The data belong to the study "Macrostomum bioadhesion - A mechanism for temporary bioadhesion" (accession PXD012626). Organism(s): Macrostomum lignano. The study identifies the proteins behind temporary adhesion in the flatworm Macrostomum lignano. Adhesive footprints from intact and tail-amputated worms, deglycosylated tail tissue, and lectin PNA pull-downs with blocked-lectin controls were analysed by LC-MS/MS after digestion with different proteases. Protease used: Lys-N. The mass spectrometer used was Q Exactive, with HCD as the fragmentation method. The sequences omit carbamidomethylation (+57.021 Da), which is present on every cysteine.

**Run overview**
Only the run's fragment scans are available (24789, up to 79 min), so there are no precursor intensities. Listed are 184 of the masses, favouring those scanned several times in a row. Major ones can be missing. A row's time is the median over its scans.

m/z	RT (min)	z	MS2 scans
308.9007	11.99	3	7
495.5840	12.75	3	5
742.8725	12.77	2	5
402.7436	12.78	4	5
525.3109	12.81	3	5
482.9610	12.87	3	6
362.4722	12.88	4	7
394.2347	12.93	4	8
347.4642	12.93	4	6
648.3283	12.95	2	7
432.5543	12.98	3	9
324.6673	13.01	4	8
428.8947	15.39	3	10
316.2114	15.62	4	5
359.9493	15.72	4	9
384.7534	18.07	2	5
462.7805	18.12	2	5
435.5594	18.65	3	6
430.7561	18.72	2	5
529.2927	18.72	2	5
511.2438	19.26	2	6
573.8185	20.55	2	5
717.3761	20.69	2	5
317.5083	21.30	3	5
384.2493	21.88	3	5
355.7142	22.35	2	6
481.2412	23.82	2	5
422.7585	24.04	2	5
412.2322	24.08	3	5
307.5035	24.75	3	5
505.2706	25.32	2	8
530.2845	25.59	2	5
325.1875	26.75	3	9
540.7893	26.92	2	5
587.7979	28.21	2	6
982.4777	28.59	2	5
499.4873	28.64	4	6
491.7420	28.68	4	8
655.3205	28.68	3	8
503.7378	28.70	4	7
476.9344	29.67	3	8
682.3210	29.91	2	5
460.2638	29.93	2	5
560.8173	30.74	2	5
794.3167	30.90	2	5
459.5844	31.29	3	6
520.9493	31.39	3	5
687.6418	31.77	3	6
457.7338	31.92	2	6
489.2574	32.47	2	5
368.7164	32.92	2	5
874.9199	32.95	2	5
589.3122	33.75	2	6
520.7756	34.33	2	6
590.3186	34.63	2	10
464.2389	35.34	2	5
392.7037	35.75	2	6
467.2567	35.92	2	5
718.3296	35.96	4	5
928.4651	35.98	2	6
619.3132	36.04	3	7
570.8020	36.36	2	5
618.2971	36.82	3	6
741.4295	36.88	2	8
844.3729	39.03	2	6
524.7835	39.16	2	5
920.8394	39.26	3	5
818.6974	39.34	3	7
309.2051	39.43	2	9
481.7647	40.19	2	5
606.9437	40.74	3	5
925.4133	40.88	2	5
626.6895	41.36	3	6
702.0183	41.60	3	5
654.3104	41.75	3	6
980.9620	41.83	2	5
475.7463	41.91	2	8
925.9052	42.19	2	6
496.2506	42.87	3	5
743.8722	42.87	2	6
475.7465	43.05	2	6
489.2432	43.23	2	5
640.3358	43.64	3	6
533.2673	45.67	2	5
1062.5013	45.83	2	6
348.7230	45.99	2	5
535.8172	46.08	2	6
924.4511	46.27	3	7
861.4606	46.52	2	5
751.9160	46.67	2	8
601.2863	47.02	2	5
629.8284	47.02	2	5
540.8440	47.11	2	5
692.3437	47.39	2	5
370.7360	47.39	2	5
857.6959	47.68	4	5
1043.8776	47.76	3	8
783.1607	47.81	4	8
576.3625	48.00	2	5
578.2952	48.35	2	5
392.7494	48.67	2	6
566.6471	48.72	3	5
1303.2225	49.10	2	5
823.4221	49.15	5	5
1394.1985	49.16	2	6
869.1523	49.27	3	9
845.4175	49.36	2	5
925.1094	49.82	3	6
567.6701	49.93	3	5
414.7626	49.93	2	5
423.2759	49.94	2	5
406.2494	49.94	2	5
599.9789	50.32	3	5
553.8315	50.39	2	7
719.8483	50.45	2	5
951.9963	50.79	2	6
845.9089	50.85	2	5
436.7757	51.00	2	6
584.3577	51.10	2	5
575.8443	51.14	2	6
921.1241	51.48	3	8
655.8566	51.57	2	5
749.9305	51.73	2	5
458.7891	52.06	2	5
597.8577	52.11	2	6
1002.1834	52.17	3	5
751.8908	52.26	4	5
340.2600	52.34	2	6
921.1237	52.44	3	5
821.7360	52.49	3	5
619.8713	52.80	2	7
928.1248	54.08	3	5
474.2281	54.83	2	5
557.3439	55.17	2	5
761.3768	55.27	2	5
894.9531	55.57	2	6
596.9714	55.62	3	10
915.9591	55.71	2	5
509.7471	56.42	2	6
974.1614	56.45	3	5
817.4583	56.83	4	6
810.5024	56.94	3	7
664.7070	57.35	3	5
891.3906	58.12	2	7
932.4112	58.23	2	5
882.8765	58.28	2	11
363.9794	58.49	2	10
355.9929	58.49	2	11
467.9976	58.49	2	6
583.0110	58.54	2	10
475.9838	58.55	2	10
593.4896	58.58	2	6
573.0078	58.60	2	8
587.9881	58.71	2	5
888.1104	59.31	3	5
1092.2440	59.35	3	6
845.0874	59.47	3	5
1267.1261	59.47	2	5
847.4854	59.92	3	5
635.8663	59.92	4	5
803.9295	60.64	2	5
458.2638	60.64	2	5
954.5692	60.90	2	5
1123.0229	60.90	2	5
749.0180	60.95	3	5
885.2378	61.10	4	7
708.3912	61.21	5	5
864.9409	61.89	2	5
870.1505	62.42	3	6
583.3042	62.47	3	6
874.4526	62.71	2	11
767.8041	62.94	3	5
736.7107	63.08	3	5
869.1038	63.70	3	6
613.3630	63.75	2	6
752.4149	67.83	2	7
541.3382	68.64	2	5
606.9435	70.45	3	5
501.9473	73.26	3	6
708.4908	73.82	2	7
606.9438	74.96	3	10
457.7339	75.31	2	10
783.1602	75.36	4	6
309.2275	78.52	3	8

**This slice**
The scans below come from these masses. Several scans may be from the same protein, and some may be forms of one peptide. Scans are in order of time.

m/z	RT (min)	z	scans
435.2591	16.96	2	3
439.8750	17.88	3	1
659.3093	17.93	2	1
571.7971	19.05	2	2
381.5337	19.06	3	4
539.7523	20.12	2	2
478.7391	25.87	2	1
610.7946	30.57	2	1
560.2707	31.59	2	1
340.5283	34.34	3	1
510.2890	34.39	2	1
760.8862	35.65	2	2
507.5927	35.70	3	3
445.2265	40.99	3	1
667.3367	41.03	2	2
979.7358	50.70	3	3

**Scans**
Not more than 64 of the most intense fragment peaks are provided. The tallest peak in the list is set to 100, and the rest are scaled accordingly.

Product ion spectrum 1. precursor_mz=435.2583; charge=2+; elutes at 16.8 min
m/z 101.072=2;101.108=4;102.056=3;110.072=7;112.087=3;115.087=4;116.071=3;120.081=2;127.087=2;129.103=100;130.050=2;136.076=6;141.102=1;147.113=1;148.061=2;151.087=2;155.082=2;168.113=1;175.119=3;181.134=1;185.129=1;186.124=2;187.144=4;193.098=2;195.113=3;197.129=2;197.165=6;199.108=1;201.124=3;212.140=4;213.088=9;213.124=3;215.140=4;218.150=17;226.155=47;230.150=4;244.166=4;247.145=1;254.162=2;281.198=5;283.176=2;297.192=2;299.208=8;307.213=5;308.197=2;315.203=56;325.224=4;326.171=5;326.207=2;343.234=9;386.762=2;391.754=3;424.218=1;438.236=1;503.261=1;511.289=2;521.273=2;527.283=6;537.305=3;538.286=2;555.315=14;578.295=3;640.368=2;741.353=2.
Fragment annotation: 218.150 = y2 +KA, 315.203 = y3 +P, 527.283 = y5 +PD, 640.368 = y6 +I, 230.150 = b2 +KT, 343.234 = b3 +I, 555.315 = b5 +PD, 201.124 = y2-NH3, 297.192 = y3-H2O, 212.140 = b2-H2O, 213.124 = b2-NH3, 325.224 = b3-H2O, 326.207 = b3-NH3, 537.305 = b5-H2O, 538.286 = b5-NH3, 101.108 = a1, 326.171 = int IPD, 438.236 = int PDPK
Ranking:
  KTIPDPKA, 99%

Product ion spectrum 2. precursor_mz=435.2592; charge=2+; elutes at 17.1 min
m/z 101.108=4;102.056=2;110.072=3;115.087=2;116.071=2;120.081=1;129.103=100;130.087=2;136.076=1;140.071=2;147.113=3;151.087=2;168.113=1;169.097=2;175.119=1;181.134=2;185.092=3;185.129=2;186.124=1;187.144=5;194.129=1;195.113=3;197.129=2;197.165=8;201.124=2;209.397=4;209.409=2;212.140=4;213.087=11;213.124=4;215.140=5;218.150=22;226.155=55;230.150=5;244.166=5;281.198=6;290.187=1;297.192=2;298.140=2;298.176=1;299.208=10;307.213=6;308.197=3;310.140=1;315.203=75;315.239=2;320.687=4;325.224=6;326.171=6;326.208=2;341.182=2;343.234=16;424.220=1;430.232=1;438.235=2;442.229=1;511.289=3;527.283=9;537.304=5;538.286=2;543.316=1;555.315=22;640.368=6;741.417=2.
The same precursor as scan 1 and at about the same time. Recurring here: that scan's b2, b3, b5, y2, y3, y5 and y6.
Fragment annotation: 218.150 = y2 +KA, 315.203 = y3 +P, 430.232 = y4 +D, 527.283 = y5 +P, 640.368 = y6 +I, 320.687 = y6++, 741.417 = y7 +T, 230.150 = b2 +KT, 343.234 = b3 +I, 555.315 = b5 +PD, 201.124 = y2-NH3, 297.192 = y3-H2O, 298.176 = y3-NH3, 212.140 = b2-H2O, 213.124 = b2-NH3, 325.224 = b3-H2O, 326.208 = b3-NH3, 537.304 = b5-H2O, 538.286 = b5-NH3, 101.108 = a1, 315.239 = a3, 185.092 = int PD-CO, 187.144 = int TI-CO, 197.129 = int TI-H2O, 213.087 = int PD, 215.140 = int TI, 226.155 = int PK, 310.140 = int PDP, 326.171 = int IPD, 341.182 = int DPK, 438.235 = int PDPK
Ranking:
  KTIPDPKA, 99%

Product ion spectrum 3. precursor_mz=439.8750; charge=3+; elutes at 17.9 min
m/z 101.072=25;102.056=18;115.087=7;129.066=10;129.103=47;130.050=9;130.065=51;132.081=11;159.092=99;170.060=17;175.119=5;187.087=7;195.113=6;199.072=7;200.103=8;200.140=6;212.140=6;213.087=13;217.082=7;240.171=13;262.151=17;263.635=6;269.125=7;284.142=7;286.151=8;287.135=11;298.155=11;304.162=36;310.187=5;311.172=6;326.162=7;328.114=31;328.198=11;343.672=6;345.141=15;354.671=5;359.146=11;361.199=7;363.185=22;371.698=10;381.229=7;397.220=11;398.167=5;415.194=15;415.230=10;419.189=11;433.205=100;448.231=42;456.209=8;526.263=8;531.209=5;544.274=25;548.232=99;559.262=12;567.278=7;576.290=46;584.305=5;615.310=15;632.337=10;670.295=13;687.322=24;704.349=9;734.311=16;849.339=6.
Fragment annotation: 304.162 = y2 +RE, 433.205 = y3 +E, 548.232 = y4 +D, 734.311 = y5 +W, 849.339 = y6 +D, 531.209 = y8++ +PD, 129.103 = b2++ +KK, 584.305 = b5 +PDD, 130.050 = y1-H2O, 286.151 = y2-H2O, 287.135 = y2-NH3, 415.194 = y3-H2O, 359.146 = y5-NH3++, 240.171 = b2-NH3, 567.278 = b5-NH3, 284.142 = b5-NH3++, 213.087 = int PD, 328.114 = int PDD, 456.209 = int KPDD, 102.056 = E immonium, 159.092 = W immonium
Ranking:
  KKPDDWDERE, 99%
Further peaks fit a co-eluting peptide: KAQSEAQQWRS [z=3] - 200.140 = b2, 262.151 = y2, 328.198 = b3, 415.230 = b4, 448.231 = y3, 544.274 = b5, 576.290 = y4, 615.310 = b6, 704.349 = y5

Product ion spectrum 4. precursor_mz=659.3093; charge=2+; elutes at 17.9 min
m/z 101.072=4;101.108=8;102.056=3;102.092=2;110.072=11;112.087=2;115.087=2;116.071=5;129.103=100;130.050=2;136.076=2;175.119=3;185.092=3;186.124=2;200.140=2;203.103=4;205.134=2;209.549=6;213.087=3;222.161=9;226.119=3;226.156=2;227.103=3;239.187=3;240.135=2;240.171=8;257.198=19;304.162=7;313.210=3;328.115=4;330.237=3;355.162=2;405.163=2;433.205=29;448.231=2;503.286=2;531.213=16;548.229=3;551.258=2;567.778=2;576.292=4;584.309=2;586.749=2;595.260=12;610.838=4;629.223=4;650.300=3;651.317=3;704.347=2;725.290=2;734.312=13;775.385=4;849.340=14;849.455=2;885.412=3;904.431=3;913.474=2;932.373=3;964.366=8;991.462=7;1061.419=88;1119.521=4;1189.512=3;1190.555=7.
Same neutral mass as scan 3, at another charge and at about the same time. The peaks in common include that scan's b5, y2, y3, y4, y5, y6 and y8++.
Fragment annotation: 304.162 = y2 +RE, 433.205 = y3 +E, 548.229 = y4 +D, 734.312 = y5 +W, 849.340 = y6 +D, 964.366 = y7 +D, 1061.419 = y8 +P, 531.213 = y8++, 1189.512 = y9 +K, 595.260 = y9++, 257.198 = b2 +KK, 584.309 = b5 +PDD, 885.412 = b7 +WD, 130.050 = y1-H2O, 586.749 = y9-NH3++, 239.187 = b2-H2O, 240.171 = b2-NH3, 101.108 = a1, 650.300 = precursor-H2O++, 185.092 = int PD-CO, 213.087 = int PD, 226.156 = int KP, 328.115 = int PDD, 629.223 = int PDDWD, 102.056 = E immonium, 112.087 = R-NH3 immonium
Ranking:
  KKPDDWDERE, 99%
Further peaks fit a co-eluting peptide: KAQSEAQQWRS [z=2] - 200.140 = b2, 448.231 = y3, 576.292 = y4, 704.347 = y5, 775.385 = y6, 904.431 = y7, 991.462 = y8, 1119.521 = y9, 1190.555 = y10

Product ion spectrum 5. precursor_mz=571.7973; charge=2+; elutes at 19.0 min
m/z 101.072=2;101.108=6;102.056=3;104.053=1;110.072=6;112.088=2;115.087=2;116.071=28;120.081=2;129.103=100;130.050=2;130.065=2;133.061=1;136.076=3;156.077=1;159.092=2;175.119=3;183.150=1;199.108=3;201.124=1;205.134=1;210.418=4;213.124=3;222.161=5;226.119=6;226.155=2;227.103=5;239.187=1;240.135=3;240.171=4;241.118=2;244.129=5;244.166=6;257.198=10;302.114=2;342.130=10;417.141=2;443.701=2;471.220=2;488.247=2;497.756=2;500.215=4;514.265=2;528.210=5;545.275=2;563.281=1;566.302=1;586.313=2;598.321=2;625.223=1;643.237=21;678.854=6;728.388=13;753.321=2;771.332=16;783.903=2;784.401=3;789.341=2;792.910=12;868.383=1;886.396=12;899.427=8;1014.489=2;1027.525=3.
Fragment annotation: 116.071 = y1 +P, 244.166 = y2 +K, 545.275 = y4 +WD, 789.341 = y6 +ED, 886.396 = y7 +P, 443.701 = y7++, 1014.489 = y8 +K, 257.198 = b2 +KK, 598.321 = b5 +PED, 784.401 = b6 +W, 899.427 = b7 +D, 1027.525 = b8 +K, 514.265 = b8++, 226.155 = y2-H2O, 771.332 = y6-H2O, 868.383 = y7-H2O, 239.187 = b2-H2O, 240.171 = b2-NH3, 101.108 = a1, 563.281 = precursor-NH3++, 342.130 = int PED, 417.141 = int DWD, 528.210 = int PEDW, 643.237 = int PEDWD, 102.056 = E immonium, 159.092 = W immonium
Ranking:
  KKPEDWDKP, 99%

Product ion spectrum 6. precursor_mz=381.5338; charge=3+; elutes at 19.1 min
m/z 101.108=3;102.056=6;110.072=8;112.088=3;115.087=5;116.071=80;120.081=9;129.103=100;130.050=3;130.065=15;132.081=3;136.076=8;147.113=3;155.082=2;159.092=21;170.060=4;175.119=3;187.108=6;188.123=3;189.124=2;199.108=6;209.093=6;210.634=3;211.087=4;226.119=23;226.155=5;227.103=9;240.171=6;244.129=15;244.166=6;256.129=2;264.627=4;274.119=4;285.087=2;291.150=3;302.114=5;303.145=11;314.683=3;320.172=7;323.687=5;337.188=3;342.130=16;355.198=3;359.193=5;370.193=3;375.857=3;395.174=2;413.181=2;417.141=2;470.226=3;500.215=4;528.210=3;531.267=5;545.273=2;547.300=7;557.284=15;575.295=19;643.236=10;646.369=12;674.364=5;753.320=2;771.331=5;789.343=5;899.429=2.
Same neutral mass as scan 5, at another charge and at about the same time. Recurring here: that scan's b7, y1, y2, y4 and y6.
Fragment annotation: 116.071 = y1 +P, 244.166 = y2 +K, 359.193 = y3 +D, 545.273 = y4 +W, 789.343 = y6 +ED, 395.174 = y6++, 129.103 = b2++ +KK, 899.429 = b7, 226.155 = y2-H2O, 264.627 = y4-NH3++, 771.331 = y6-H2O, 240.171 = b2-NH3, 291.150 = b5-NH3++, 101.108 = a1, 375.857 = precursor-NH3+++, 199.108 = int PE-CO, 209.093 = int PE-H2O, 227.103 = int PE, 244.129 = int DK, 274.119 = int DW-CO, 302.114 = int DW, 337.188 = int KPE-H2O, 342.130 = int PED, 355.198 = int KPE, 417.141 = int DWD, 470.226 = int KPED, 528.210 = int PEDW, 643.236 = int PEDWD, 102.056 = E immonium, 159.092 = W immonium
Ranking:
  KKPEDWDKP, 99%

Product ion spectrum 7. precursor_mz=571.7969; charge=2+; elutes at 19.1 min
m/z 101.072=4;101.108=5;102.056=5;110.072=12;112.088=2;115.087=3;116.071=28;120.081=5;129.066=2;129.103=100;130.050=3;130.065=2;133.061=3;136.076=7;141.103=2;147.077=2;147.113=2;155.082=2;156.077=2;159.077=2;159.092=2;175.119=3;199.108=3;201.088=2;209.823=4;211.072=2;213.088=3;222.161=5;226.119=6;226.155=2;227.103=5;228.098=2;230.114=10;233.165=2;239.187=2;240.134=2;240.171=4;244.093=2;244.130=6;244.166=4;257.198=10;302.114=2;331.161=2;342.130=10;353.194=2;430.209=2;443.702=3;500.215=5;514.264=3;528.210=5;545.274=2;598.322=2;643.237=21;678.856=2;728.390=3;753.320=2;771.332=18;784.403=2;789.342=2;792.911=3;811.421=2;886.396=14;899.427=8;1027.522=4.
The same neutral mass as scan 6, in a different charge state and at about the same time. Shared peaks include that scan's b7, y1, y2, y4 and y6.
Fragment annotation: 116.071 = y1 +P, 244.166 = y2 +K, 545.274 = y4 +WD, 789.342 = y6 +ED, 886.396 = y7 +P, 443.702 = y7++, 257.198 = b2 +KK, 598.322 = b5 +PED, 784.403 = b6 +W, 899.427 = b7 +D, 1027.522 = b8 +K, 514.264 = b8++, 226.155 = y2-H2O, 771.332 = y6-H2O, 239.187 = b2-H2O, 240.171 = b2-NH3, 101.108 = a1, 342.130 = int PED, 430.209 = int WDK, 528.210 = int PEDW, 643.237 = int PEDWD, 102.056 = E immonium, 159.092 = W immonium
Ranking:
  KKPEDWDKP, 99%

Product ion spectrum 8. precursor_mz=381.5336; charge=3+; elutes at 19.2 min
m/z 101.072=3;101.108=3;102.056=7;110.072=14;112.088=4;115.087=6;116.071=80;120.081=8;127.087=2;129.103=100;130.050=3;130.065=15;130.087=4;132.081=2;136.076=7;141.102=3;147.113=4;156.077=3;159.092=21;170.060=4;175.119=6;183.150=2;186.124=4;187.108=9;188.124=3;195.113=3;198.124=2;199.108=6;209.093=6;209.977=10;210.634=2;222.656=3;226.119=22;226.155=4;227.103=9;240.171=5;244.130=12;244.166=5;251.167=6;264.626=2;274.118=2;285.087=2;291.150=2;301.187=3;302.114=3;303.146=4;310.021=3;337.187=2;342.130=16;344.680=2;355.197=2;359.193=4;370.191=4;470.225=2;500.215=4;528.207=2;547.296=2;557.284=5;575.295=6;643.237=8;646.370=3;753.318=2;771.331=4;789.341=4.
The same neutral mass as scan 7, in a different charge state and at about the same time. Recurring here: that scan's y1, y2 and y6.
Fragment annotation: 116.071 = y1 +P, 244.166 = y2 +K, 359.193 = y3 +D, 789.341 = y6 +EDW, 129.103 = b2++ +KK, 226.155 = y2-H2O, 264.626 = y4-NH3++, 771.331 = y6-H2O, 240.171 = b2-NH3, 291.150 = b5-NH3++, 101.108 = a1, 199.108 = int PE-CO, 209.093 = int PE-H2O, 227.103 = int PE, 244.130 = int DK, 274.118 = int DW-CO, 302.114 = int DW, 337.187 = int KPE-H2O, 342.130 = int PED, 355.197 = int KPE, 470.225 = int KPED, 528.207 = int PEDW, 643.237 = int PEDWD, 102.056 = E immonium, 159.092 = W immonium
Ranking:
  KKPEDWDKP, 95%

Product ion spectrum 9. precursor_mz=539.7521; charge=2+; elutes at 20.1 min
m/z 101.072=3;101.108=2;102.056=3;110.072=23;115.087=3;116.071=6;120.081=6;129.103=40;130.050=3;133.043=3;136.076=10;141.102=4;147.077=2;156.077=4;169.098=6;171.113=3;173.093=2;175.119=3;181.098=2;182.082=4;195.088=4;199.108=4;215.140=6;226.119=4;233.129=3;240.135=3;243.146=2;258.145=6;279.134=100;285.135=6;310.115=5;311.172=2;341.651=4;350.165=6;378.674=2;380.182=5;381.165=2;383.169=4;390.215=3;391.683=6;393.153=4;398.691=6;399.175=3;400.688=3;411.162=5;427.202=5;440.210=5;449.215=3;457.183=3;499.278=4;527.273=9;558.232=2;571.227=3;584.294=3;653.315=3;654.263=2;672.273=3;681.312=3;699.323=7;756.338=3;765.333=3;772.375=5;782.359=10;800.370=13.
Fragment annotation: 182.082 = y1 +Y, 279.134 = y2 +P, 380.182 = y3 +T, 243.146 = b2 +KN, 390.215 = b3 +F, 527.273 = b4 +H, 584.294 = b5 +G, 699.323 = b6 +D, 350.165 = b6++, 800.370 = b7 +T, 400.688 = b7++, 449.215 = b8++ +P, 226.119 = b2-NH3, 681.312 = b6-H2O, 341.651 = b6-NH3++, 782.359 = b7-H2O, 391.683 = b7-H2O++, 440.210 = b8-H2O++, 101.108 = a1, 499.278 = a4, 772.375 = a7, 171.113 = int TP-CO, 181.098 = int TP-H2O, 195.088 = int HG, 199.108 = int TP, 285.135 = int FH, 310.115 = int HGD, 399.175 = int NFH, 411.162 = int HGDT, 457.183 = int FHGD, 110.072 = H immonium, 120.081 = F immonium, 136.076 = Y immonium
Ranking:
  KNFHGDTPY, 99%

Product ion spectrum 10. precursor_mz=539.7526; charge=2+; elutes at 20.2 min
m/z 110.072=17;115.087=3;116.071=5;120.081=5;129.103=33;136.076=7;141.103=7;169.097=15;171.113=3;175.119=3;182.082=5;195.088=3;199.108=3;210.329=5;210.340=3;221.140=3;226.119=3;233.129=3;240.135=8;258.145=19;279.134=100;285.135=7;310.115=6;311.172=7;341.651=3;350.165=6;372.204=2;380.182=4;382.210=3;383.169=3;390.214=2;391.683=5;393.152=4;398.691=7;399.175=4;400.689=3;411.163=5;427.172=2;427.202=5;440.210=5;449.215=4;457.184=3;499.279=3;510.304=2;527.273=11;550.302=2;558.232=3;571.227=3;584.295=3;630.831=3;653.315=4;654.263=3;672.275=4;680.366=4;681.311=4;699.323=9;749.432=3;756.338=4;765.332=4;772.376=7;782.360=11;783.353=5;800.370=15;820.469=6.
The same precursor as scan 9 and at about the same time. The peaks in common include scan 9's b6, b6++, b7, b7++, b8++, y1, y2 and y3.
Fragment annotation: 182.082 = y1 +Y, 279.134 = y2 +P, 380.182 = y3 +T, 390.214 = b3 +KNF, 527.273 = b4 +H, 584.295 = b5 +G, 699.323 = b6 +D, 350.165 = b6++, 800.370 = b7 +T, 400.689 = b7++, 449.215 = b8++ +P, 226.119 = b2-NH3, 372.204 = b3-H2O, 681.311 = b6-H2O, 341.651 = b6-NH3++, 782.360 = b7-H2O, 391.683 = b7-H2O++, 440.210 = b8-H2O++, 499.279 = a4, 772.376 = a7, 171.113 = int TP-CO, 195.088 = int HG, 199.108 = int TP, 285.135 = int FH, 310.115 = int HGD, 399.175 = int NFH, 411.163 = int HGDT, 457.184 = int FHGD, 110.072 = H immonium, 120.081 = F immonium, 136.076 = Y immonium
Ranking:
  KNFHGDTPY, 99%

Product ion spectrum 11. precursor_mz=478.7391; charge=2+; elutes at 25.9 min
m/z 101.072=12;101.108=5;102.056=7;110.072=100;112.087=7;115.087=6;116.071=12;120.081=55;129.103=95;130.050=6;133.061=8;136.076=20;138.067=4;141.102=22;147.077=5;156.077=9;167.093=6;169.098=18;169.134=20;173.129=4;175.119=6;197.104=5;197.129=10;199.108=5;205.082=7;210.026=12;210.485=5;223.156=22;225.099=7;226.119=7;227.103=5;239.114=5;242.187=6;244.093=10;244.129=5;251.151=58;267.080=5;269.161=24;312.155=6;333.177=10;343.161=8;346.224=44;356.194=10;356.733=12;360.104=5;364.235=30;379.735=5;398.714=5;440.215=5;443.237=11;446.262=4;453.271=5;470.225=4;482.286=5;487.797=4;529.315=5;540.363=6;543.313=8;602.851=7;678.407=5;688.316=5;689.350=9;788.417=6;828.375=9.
Fragment annotation: 269.161 = y2 +HL, 356.194 = y3 +S, 828.375 = y7, 244.129 = b2 +KD, 688.316 = b6, 251.151 = y2-H2O, 226.119 = b2-H2O, 227.103 = b2-NH3, 101.108 = a1, 470.225 = precursor-NH3++, 360.104 = int DDE, 102.056 = E immonium, 110.072 = H immonium
Ranking:
  KDDELSHL, 70%

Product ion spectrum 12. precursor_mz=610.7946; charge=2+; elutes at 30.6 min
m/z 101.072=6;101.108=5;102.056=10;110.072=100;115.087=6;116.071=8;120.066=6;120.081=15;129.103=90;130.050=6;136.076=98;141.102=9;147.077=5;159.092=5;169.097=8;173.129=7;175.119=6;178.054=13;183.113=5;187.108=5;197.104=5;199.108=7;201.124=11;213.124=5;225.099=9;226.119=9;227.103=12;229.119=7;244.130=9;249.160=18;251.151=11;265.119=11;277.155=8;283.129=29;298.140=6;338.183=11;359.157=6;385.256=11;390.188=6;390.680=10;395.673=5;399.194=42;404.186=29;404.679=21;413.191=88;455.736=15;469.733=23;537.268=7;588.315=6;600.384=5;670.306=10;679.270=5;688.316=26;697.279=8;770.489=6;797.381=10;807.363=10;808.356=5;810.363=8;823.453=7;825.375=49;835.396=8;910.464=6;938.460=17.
Fragment annotation: 120.066 = y1 +T, 283.129 = y2 +Y, 244.130 = b2 +KD, 359.157 = b3 +D, 688.316 = b6 +ELS, 825.375 = b7 +H, 413.191 = b7++, 938.460 = b8 +L, 469.733 = b8++, 102.056 = y1-H2O, 265.119 = y2-H2O, 226.119 = b2-H2O, 227.103 = b2-NH3, 670.306 = b6-H2O, 807.363 = b7-H2O, 808.356 = b7-NH3, 404.186 = b7-H2O++, 404.679 = b7-NH3++, 101.108 = a1, 797.381 = a7, 910.464 = a8, 173.129 = int LS-CO, 183.113 = int LS-H2O, 197.104 = int SH-CO, 201.124 = int LS, 225.099 = int SH, 249.160 = int LY-CO, 251.151 = int HL, 277.155 = int LY, 338.183 = int LSH, 110.072 = H immonium, 136.076 = Y immonium
Ranking:
  KDDELSHLYT, 99%

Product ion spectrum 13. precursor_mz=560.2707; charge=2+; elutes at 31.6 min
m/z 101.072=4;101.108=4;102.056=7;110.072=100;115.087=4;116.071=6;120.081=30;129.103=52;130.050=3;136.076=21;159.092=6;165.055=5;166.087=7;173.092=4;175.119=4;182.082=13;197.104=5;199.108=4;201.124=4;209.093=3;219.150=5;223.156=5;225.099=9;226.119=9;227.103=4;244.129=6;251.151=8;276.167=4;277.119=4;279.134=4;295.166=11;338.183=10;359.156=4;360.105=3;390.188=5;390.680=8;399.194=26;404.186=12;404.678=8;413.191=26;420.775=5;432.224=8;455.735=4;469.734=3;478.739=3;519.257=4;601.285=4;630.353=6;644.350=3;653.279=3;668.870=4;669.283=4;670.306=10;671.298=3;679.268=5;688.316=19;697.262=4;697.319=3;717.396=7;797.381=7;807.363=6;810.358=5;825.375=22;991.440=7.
Against scan 12, the neutral mass is about 101.05 Da lighter. The peaks in common include that scan's b2, b3, b6, b7, b7++ and b8++. Shifted by that mass: scan 12's y2 to 182.082 (y1 here).
Fragment annotation: 182.082 = y1 +Y, 295.166 = y2 +L, 432.224 = y3 +H, 519.257 = y4 +S, 991.440 = y8, 244.129 = b2 +KD, 359.156 = b3 +D, 601.285 = b5 +EL, 688.316 = b6 +S, 825.375 = b7 +H, 413.191 = b7++, 469.734 = b8++ +L, 226.119 = b2-H2O, 227.103 = b2-NH3, 670.306 = b6-H2O, 807.363 = b7-H2O, 404.186 = b7-H2O++, 404.678 = b7-NH3++, 101.108 = a1, 797.381 = a7, 197.104 = int SH-CO, 201.124 = int LS, 223.156 = int HL-CO, 225.099 = int SH, 251.151 = int HL, 338.183 = int LSH, 360.105 = int DDE, 102.056 = E immonium, 110.072 = H immonium, 136.076 = Y immonium
Ranking:
  KDDELSHLY, 99%

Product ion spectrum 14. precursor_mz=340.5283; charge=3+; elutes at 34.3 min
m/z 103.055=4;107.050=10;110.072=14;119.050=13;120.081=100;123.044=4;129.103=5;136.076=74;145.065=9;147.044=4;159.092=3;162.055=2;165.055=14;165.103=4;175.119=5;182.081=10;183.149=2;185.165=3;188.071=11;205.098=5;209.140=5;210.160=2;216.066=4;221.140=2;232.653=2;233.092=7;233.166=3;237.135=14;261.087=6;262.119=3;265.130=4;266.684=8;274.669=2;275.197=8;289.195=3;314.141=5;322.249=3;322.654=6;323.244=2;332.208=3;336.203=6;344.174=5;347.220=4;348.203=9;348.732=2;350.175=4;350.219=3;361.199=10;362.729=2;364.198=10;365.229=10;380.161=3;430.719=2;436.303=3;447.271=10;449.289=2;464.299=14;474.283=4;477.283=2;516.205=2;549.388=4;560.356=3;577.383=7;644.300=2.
Fragment annotation: 182.081 = y1 +Y, 365.229 = b3 +KVH, 464.299 = b4 +V, 232.653 = b4++, 577.383 = b5 +I, 289.195 = b5++, 362.729 = b6++ +F, 210.160 = b2-H2O, 347.220 = b3-H2O, 348.203 = b3-NH3, 447.271 = b4-NH3, 560.356 = b5-NH3, 436.303 = a4, 549.388 = a5, 209.140 = int VH-CO, 237.135 = int VH, 262.119 = int FN, 336.203 = int VHV, 350.219 = int HVI, 449.289 = int VHVI, 110.072 = H immonium, 120.081 = F immonium, 136.076 = Y immonium
Ranking:
  KVHVIFNY, 99%

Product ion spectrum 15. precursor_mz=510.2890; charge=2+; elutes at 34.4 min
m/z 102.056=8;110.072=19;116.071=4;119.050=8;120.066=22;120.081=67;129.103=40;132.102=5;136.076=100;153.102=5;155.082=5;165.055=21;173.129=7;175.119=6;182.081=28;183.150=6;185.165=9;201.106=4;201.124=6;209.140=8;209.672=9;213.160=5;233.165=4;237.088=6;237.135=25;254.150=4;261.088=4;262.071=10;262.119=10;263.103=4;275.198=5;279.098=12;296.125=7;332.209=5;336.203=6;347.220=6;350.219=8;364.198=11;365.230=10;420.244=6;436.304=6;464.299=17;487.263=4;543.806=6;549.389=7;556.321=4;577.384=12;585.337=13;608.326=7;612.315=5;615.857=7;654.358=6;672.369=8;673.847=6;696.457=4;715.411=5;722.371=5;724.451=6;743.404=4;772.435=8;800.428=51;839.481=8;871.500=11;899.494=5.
Same neutral mass as scan 14, in a different charge state and at about the same time. Recurring here: that scan's b3, b4, b5 and y1.
Fragment annotation: 182.081 = y1 +Y, 296.125 = y2 +N, 365.230 = b3 +KVH, 464.299 = b4 +V, 577.384 = b5 +I, 724.451 = b6 +F, 279.098 = y2-NH3, 347.220 = b3-H2O, 436.304 = a4, 549.389 = a5, 696.457 = a6, 336.203 = int VHV, 350.219 = int HVI, 110.072 = H immonium, 120.081 = F immonium, 136.076 = Y immonium
Ranking:
  KVHVIFNY, 99%

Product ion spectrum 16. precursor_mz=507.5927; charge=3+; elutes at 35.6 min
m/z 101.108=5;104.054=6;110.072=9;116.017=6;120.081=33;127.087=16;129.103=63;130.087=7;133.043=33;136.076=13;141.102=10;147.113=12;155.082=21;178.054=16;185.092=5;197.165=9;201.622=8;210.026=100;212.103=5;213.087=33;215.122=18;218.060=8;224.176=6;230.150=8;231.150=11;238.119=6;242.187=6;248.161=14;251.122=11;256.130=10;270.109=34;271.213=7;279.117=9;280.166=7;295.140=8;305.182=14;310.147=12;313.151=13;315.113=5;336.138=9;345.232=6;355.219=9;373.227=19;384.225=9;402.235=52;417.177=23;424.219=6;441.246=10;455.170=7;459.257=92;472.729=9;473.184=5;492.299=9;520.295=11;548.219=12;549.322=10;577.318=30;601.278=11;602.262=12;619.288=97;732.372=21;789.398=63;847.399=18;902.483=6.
Fragment annotation: 147.113 = y1 +K, 248.161 = y2 +T, 305.182 = y3 +G, 402.235 = y4 +P, 201.622 = y4++, 459.257 = y5 +G, 619.288 = y6 +C, 310.147 = y6++, 732.372 = y7 +I, 847.399 = y8 +D, 472.729 = y9++ +P, 242.187 = b2 +KI, 373.227 = b3 +M, 520.295 = b4 +F, 577.318 = b5 +G, 789.398 = b7 +PD, 902.483 = b8 +I, 129.103 = y1-H2O, 130.087 = y1-NH3, 230.150 = y2-H2O, 384.225 = y4-H2O, 441.246 = y5-H2O, 601.278 = y6-H2O, 602.262 = y6-NH3, 224.176 = b2-H2O, 355.219 = b3-H2O, 101.108 = a1, 345.232 = a3, 492.299 = a4, 549.322 = a5, 127.087 = int GP-CO, 155.082 = int GP, 185.092 = int PD-CO, 212.103 = int GPG, 213.087 = int PD, 218.060 = int CG, 238.119 = int PGT-H2O, 251.122 = int MF-CO, 256.130 = int PGT, 270.109 = int GPD, 279.117 = int MF, 313.151 = int GPGT, 315.113 = int CGP, 336.138 = int MFG, 417.177 = int FGPD, 104.054 = M immonium, 120.081 = F immonium, 133.043 = C(cam) immonium
Ranking:
  KIMFGPDICGPGTK, 99%

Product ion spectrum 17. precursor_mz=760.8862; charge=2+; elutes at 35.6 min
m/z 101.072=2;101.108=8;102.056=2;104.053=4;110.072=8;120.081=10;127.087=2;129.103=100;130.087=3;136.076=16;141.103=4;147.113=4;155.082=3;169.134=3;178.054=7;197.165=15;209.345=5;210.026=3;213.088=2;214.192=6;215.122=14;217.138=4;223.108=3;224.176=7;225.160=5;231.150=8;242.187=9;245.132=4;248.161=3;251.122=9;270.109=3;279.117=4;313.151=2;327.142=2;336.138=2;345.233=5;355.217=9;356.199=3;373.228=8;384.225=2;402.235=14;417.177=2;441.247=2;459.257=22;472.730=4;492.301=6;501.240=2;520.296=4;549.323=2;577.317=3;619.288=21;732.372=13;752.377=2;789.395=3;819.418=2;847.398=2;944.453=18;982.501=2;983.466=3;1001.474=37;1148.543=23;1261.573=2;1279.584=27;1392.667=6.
Same neutral mass as scan 16, in a different charge state and at about the same time. Recurring here: scan 16's y1, y2, y4, y5, y6, y7, y8 and y9++.
Fragment annotation: 147.113 = y1 +K, 248.161 = y2 +T, 402.235 = y4 +PG, 459.257 = y5 +G, 619.288 = y6 +C, 732.372 = y7 +I, 847.398 = y8 +D, 944.453 = y9 +P, 472.730 = y9++, 1001.474 = y10 +G, 501.240 = y10++, 1148.543 = y11 +F, 1279.584 = y12 +M, 1392.667 = y13 +I, 242.187 = b2 +KI, 373.228 = b3 +M, 520.296 = b4 +F, 577.317 = b5 +G, 789.395 = b7 +PD, 129.103 = y1-H2O, 130.087 = y1-NH3, 384.225 = y4-H2O, 441.247 = y5-H2O, 983.466 = y10-H2O, 1261.573 = y12-H2O, 224.176 = b2-H2O, 225.160 = b2-NH3, 355.217 = b3-H2O, 356.199 = b3-NH3, 101.108 = a1, 214.192 = a2, 345.233 = a3, 492.301 = a4, 549.323 = a5, 752.377 = precursor-NH3++, 127.087 = int GP-CO, 155.082 = int GP, 213.088 = int PD, 217.138 = int IM-CO, 245.132 = int IM, 251.122 = int MF-CO, 270.109 = int GPD, 279.117 = int MF, 313.151 = int GPGT, 336.138 = int MFG, 417.177 = int FGPD, 104.053 = M immonium, 120.081 = F immonium
Ranking:
  KIMFGPDICGPGTK, 99%

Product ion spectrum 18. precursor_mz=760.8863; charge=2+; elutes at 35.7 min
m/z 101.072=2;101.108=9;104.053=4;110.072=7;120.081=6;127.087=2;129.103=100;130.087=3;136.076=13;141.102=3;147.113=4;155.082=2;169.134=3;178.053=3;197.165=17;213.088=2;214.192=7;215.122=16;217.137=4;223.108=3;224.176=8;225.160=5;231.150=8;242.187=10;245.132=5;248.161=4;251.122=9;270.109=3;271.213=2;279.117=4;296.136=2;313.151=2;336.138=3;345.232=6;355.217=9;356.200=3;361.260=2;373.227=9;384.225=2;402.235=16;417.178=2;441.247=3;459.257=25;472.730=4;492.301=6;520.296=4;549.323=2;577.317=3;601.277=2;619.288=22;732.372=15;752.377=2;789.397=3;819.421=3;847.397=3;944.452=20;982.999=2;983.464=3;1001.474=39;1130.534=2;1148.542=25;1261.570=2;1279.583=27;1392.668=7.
The same precursor as scan 17 and at about the same time. Shared peaks include scan 17's y7, y8, y9, y9++, y10, y11, y12 and y13.
Fragment annotation: 147.113 = y1 +K, 248.161 = y2 +T, 402.235 = y4 +PG, 459.257 = y5 +G, 619.288 = y6 +C, 732.372 = y7 +I, 847.397 = y8 +D, 944.452 = y9 +P, 472.730 = y9++, 1001.474 = y10 +G, 1148.542 = y11 +F, 1279.583 = y12 +M, 1392.668 = y13 +I, 242.187 = b2 +KI, 373.227 = b3 +M, 520.296 = b4 +F, 577.317 = b5 +G, 789.397 = b7 +PD, 129.103 = y1-H2O, 130.087 = y1-NH3, 384.225 = y4-H2O, 441.247 = y5-H2O, 601.277 = y6-H2O, 983.464 = y10-H2O, 1130.534 = y11-H2O, 1261.570 = y12-H2O, 224.176 = b2-H2O, 225.160 = b2-NH3, 355.217 = b3-H2O, 356.200 = b3-NH3, 101.108 = a1, 214.192 = a2, 345.232 = a3, 492.301 = a4, 549.323 = a5, 752.377 = precursor-NH3++, 127.087 = int GP-CO, 155.082 = int GP, 213.088 = int PD, 217.137 = int IM-CO, 245.132 = int IM, 251.122 = int MF-CO, 270.109 = int GPD, 279.117 = int MF, 313.151 = int GPGT, 336.138 = int MFG, 417.178 = int FGPD, 104.053 = M immonium, 120.081 = F immonium
Ranking:
  KIMFGPDICGPGTK, 99%

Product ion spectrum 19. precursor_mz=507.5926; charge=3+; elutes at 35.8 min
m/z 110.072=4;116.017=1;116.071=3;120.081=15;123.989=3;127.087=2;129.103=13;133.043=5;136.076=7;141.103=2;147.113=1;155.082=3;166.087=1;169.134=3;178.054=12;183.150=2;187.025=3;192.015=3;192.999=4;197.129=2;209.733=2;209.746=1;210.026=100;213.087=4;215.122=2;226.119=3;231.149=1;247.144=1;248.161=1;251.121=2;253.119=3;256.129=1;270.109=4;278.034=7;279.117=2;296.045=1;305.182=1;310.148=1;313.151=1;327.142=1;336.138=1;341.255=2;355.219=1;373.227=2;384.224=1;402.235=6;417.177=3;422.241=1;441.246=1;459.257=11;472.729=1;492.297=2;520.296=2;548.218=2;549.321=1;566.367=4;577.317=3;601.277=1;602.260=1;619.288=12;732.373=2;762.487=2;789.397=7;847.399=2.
Same precursor as scan 16 and at about the same time. Recurring here: that scan's y3, y4, y5, y6, y6++, y7, y8 and y9++.
Fragment annotation: 147.113 = y1 +K, 248.161 = y2 +T, 305.182 = y3 +G, 402.235 = y4 +P, 459.257 = y5 +G, 619.288 = y6 +C, 310.148 = y6++, 732.373 = y7 +I, 847.399 = y8 +D, 472.729 = y9++ +P, 373.227 = b3 +KIM, 520.296 = b4 +F, 577.317 = b5 +G, 789.397 = b7 +PD, 129.103 = y1-H2O, 116.071 = y2-NH3++, 384.224 = y4-H2O, 441.246 = y5-H2O, 601.277 = y6-H2O, 602.260 = y6-NH3, 355.219 = b3-H2O, 549.321 = a5, 256.129 = int PGT, 270.109 = int GPD, 313.151 = int GPGT, 336.138 = int MFG, 417.177 = int FGPD, 120.081 = F immonium, 133.043 = C(cam) immonium
Ranking:
  KIMFGPDICGPGTK, 99%

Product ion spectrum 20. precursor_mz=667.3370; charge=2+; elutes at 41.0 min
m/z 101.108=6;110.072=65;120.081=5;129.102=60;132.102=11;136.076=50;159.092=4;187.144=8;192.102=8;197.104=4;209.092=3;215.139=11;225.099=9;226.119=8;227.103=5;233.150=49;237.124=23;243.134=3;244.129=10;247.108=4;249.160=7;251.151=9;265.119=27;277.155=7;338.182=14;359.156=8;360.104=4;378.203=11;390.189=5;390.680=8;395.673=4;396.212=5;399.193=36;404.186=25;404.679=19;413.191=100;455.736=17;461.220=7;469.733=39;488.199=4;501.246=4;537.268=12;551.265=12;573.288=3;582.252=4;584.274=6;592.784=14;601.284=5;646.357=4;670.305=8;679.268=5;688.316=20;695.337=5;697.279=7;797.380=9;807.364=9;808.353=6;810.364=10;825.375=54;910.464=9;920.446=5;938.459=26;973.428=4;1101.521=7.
Compared with scan 12, the neutral mass is about 113.08 Da heavier. The peaks in common include that scan's b2, b3, b6, b7, b7++, b8 and b8++. Shifted by that mass: scan 12's y1 to 233.150 (y2 here), y2 to 396.212 (y3 here).
Fragment annotation: 132.102 = y1 +L, 233.150 = y2 +T, 396.212 = y3 +Y, 646.357 = y5 +HL, 244.129 = b2 +KD, 359.156 = b3 +D, 488.199 = b4 +E, 601.284 = b5 +L, 688.316 = b6 +S, 825.375 = b7 +H, 413.191 = b7++, 938.459 = b8 +L, 469.733 = b8++, 1101.521 = b9 +Y, 551.265 = b9++, 215.139 = y2-H2O, 378.203 = y3-H2O, 226.119 = b2-H2O, 227.103 = b2-NH3, 670.305 = b6-H2O, 807.364 = b7-H2O, 808.353 = b7-NH3, 404.186 = b7-H2O++, 404.679 = b7-NH3++, 920.446 = b8-H2O, 461.220 = b8-NH3++, 592.784 = b10-H2O++, 101.108 = a1, 573.288 = a5, 797.380 = a7, 910.464 = a8, 197.104 = int SH-CO, 225.099 = int SH, 237.124 = int YT-CO, 243.134 = int EL, 247.108 = int YT-H2O, 249.160 = int LY-CO, 251.151 = int HL, 265.119 = int YT, 277.155 = int LY, 338.182 = int LSH, 360.104 = int DDE, 501.246 = int SHLY, 110.072 = H immonium, 136.076 = Y immonium
Ranking:
  KDDELSHLYTL, 99%

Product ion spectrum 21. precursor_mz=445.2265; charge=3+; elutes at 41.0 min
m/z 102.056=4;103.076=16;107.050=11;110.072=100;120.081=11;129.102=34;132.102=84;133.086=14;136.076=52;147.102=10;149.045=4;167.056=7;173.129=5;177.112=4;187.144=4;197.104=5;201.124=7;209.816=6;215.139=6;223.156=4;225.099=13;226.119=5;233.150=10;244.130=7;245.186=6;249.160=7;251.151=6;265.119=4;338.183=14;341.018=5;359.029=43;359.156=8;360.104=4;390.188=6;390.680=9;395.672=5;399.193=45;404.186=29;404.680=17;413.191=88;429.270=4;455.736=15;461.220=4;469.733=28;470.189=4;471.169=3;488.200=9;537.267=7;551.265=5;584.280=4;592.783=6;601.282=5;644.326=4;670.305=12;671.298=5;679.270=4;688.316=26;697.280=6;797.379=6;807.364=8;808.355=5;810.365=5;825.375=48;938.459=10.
Same neutral mass as scan 20, at another charge and at about the same time. Shared peaks include that scan's b6, b7, b7++, b8, b8++, b9++, y1 and y2.
Fragment annotation: 132.102 = y1 +L, 233.150 = y2 +T, 244.130 = b2 +KD, 359.156 = b3 +D, 488.200 = b4 +E, 601.282 = b5 +L, 688.316 = b6 +S, 825.375 = b7 +H, 413.191 = b7++, 938.459 = b8 +L, 469.733 = b8++, 551.265 = b9++ +Y, 215.139 = y2-H2O, 226.119 = b2-H2O, 470.189 = b4-H2O, 471.169 = b4-NH3, 670.305 = b6-H2O, 807.364 = b7-H2O, 808.355 = b7-NH3, 404.186 = b7-H2O++, 404.680 = b7-NH3++, 461.220 = b8-NH3++, 592.783 = b10-H2O++, 797.379 = a7, 173.129 = int LS-CO, 197.104 = int SH-CO, 201.124 = int LS, 223.156 = int HL-CO, 225.099 = int SH, 251.151 = int HL, 265.119 = int YT, 338.183 = int LSH, 360.104 = int DDE, 102.056 = E immonium, 110.072 = H immonium, 136.076 = Y immonium
Ranking:
  KDDELSHLYTL, 99%

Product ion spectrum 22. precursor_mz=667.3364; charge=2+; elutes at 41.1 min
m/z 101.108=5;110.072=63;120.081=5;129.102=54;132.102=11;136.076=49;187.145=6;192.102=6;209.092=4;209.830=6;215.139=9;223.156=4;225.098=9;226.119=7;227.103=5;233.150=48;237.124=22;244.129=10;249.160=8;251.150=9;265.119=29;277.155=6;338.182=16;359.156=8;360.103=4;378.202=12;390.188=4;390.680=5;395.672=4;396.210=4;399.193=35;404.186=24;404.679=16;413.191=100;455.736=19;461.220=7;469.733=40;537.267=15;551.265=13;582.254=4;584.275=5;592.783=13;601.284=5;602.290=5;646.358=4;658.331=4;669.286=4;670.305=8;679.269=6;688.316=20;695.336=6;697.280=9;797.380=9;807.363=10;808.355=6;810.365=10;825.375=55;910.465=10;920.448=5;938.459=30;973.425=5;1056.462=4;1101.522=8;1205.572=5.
Same neutral mass as scan 21, at another charge and at about the same time. The peaks in common include scan 21's b6, b7, b7++, b8, b8++, b9++, y1 and y2.
Fragment annotation: 132.102 = y1 +L, 233.150 = y2 +T, 396.210 = y3 +Y, 646.358 = y5 +HL, 1205.572 = y10, 244.129 = b2 +KD, 359.156 = b3 +D, 601.284 = b5 +EL, 688.316 = b6 +S, 825.375 = b7 +H, 413.191 = b7++, 938.459 = b8 +L, 469.733 = b8++, 1101.522 = b9 +Y, 551.265 = b9++, 215.139 = y2-H2O, 378.202 = y3-H2O, 226.119 = b2-H2O, 227.103 = b2-NH3, 670.305 = b6-H2O, 807.363 = b7-H2O, 808.355 = b7-NH3, 404.186 = b7-H2O++, 404.679 = b7-NH3++, 920.448 = b8-H2O, 461.220 = b8-NH3++, 592.783 = b10-H2O++, 101.108 = a1, 797.380 = a7, 910.465 = a8, 658.331 = precursor-H2O++, 223.156 = int HL-CO, 225.098 = int SH, 237.124 = int YT-CO, 249.160 = int LY-CO, 251.150 = int HL, 265.119 = int YT, 277.155 = int LY, 338.182 = int LSH, 360.103 = int DDE, 110.072 = H immonium, 136.076 = Y immonium
Ranking:
  KDDELSHLYTL, 99%

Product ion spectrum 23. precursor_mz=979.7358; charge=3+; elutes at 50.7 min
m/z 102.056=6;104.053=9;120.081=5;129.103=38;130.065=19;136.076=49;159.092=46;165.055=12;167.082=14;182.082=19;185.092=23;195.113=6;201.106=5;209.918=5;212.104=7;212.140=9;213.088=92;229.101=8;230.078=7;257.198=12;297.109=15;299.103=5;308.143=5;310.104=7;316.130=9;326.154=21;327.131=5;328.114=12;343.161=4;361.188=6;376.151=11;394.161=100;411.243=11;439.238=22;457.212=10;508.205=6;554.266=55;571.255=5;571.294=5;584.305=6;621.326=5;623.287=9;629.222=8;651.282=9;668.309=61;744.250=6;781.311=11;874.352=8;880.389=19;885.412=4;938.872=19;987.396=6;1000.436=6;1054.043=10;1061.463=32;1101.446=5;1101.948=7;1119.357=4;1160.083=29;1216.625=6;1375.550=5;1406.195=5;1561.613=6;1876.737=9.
Fragment annotation: 182.082 = y1 +Y, 297.109 = y2 +D, 394.161 = y3 +P, 508.205 = y4 +N, 1061.463 = y9, 257.198 = b2 +KK, 129.103 = b2++, 584.305 = b5 +PDD, 885.412 = b7 +WD, 1000.436 = b8 +D, 1375.550 = b11 +EMD, 1561.613 = b13 +GE, 781.311 = b13++, 874.352 = b14++ +W, 1876.737 = b15 +E, 938.872 = b15++, 987.396 = b16++ +P, 1101.446 = b18++ +PM, 376.151 = y3-H2O, 185.092 = int PD-CO, 195.113 = int PP, 201.106 = int PM-CO, 212.104 = int NP, 213.088 = int PD, 229.101 = int PM, 230.078 = int DN, 316.130 = int EW, 326.154 = int PPM, 327.131 = int DNP, 328.114 = int PDD, 343.161 = int IDN, 439.238 = int PPMI, 457.212 = int PMID, 554.266 = int PPMID, 571.255 = int PMIDN, 629.222 = int PDDWD, 668.309 = int PPMIDN, 744.250 = int PDDWDD, 102.056 = E immonium, 104.053 = M immonium, 136.076 = Y immonium, 159.092 = W immonium, 1101.948 = b18++ isotope
Ranking:
  KKPDDWDDEMDGEWEPPMIDNPDY, 99%

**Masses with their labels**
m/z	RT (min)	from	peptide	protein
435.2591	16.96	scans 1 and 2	KTIPDPKA	Calreticulin (A0A267FN87)
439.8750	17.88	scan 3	KKPDDWDERE	Calreticulin (A0A267FN87)
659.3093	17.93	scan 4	KKPDDWDERE	Calreticulin (A0A267FN87)
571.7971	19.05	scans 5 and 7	KKPEDWDKP	Calreticulin (A0A267FN87)
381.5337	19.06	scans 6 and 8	KKPEDWDKP	Calreticulin (A0A267FN87)
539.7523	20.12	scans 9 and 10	KNFHGDTPY	Calreticulin (A0A267FN87)
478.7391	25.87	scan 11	KDDELSHL (uncertain)	Calreticulin (A0A267FN87), if the peptide is right
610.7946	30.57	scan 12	KDDELSHLYT	Calreticulin (A0A267FN87)
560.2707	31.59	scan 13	KDDELSHLY	Calreticulin (A0A267FN87)
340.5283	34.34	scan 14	KVHVIFNY	Calreticulin (A0A267FN87)
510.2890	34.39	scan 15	KVHVIFNY	Calreticulin (A0A267FN87)
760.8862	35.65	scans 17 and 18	KIMFGPDICGPGTK	Calreticulin (A0A267FN87)
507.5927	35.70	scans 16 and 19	KIMFGPDICGPGTK	Calreticulin (A0A267FN87)
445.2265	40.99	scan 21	KDDELSHLYTL	Calreticulin (A0A267FN87)
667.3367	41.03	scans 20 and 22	KDDELSHLYTL	Calreticulin (A0A267FN87)
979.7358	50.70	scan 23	KKPDDWDDEMDGEWEPPMIDNPDY	Calreticulin (A0A267FN87)

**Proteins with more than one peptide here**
- Scans 1, 2, 3, 4, 5, 6, 7, 8, 9, 10, 12, 13, 14, 15, 16, 17, 18, 19, 20, 21, 22 and 23: 10 peptides of Calreticulin (BOX15_Mlig004264g3, A0A267FN87). These scans cover residues 119-149, 163-173, 213-222 and 230-270 of its 406 residues. Scan 11 may belong here too.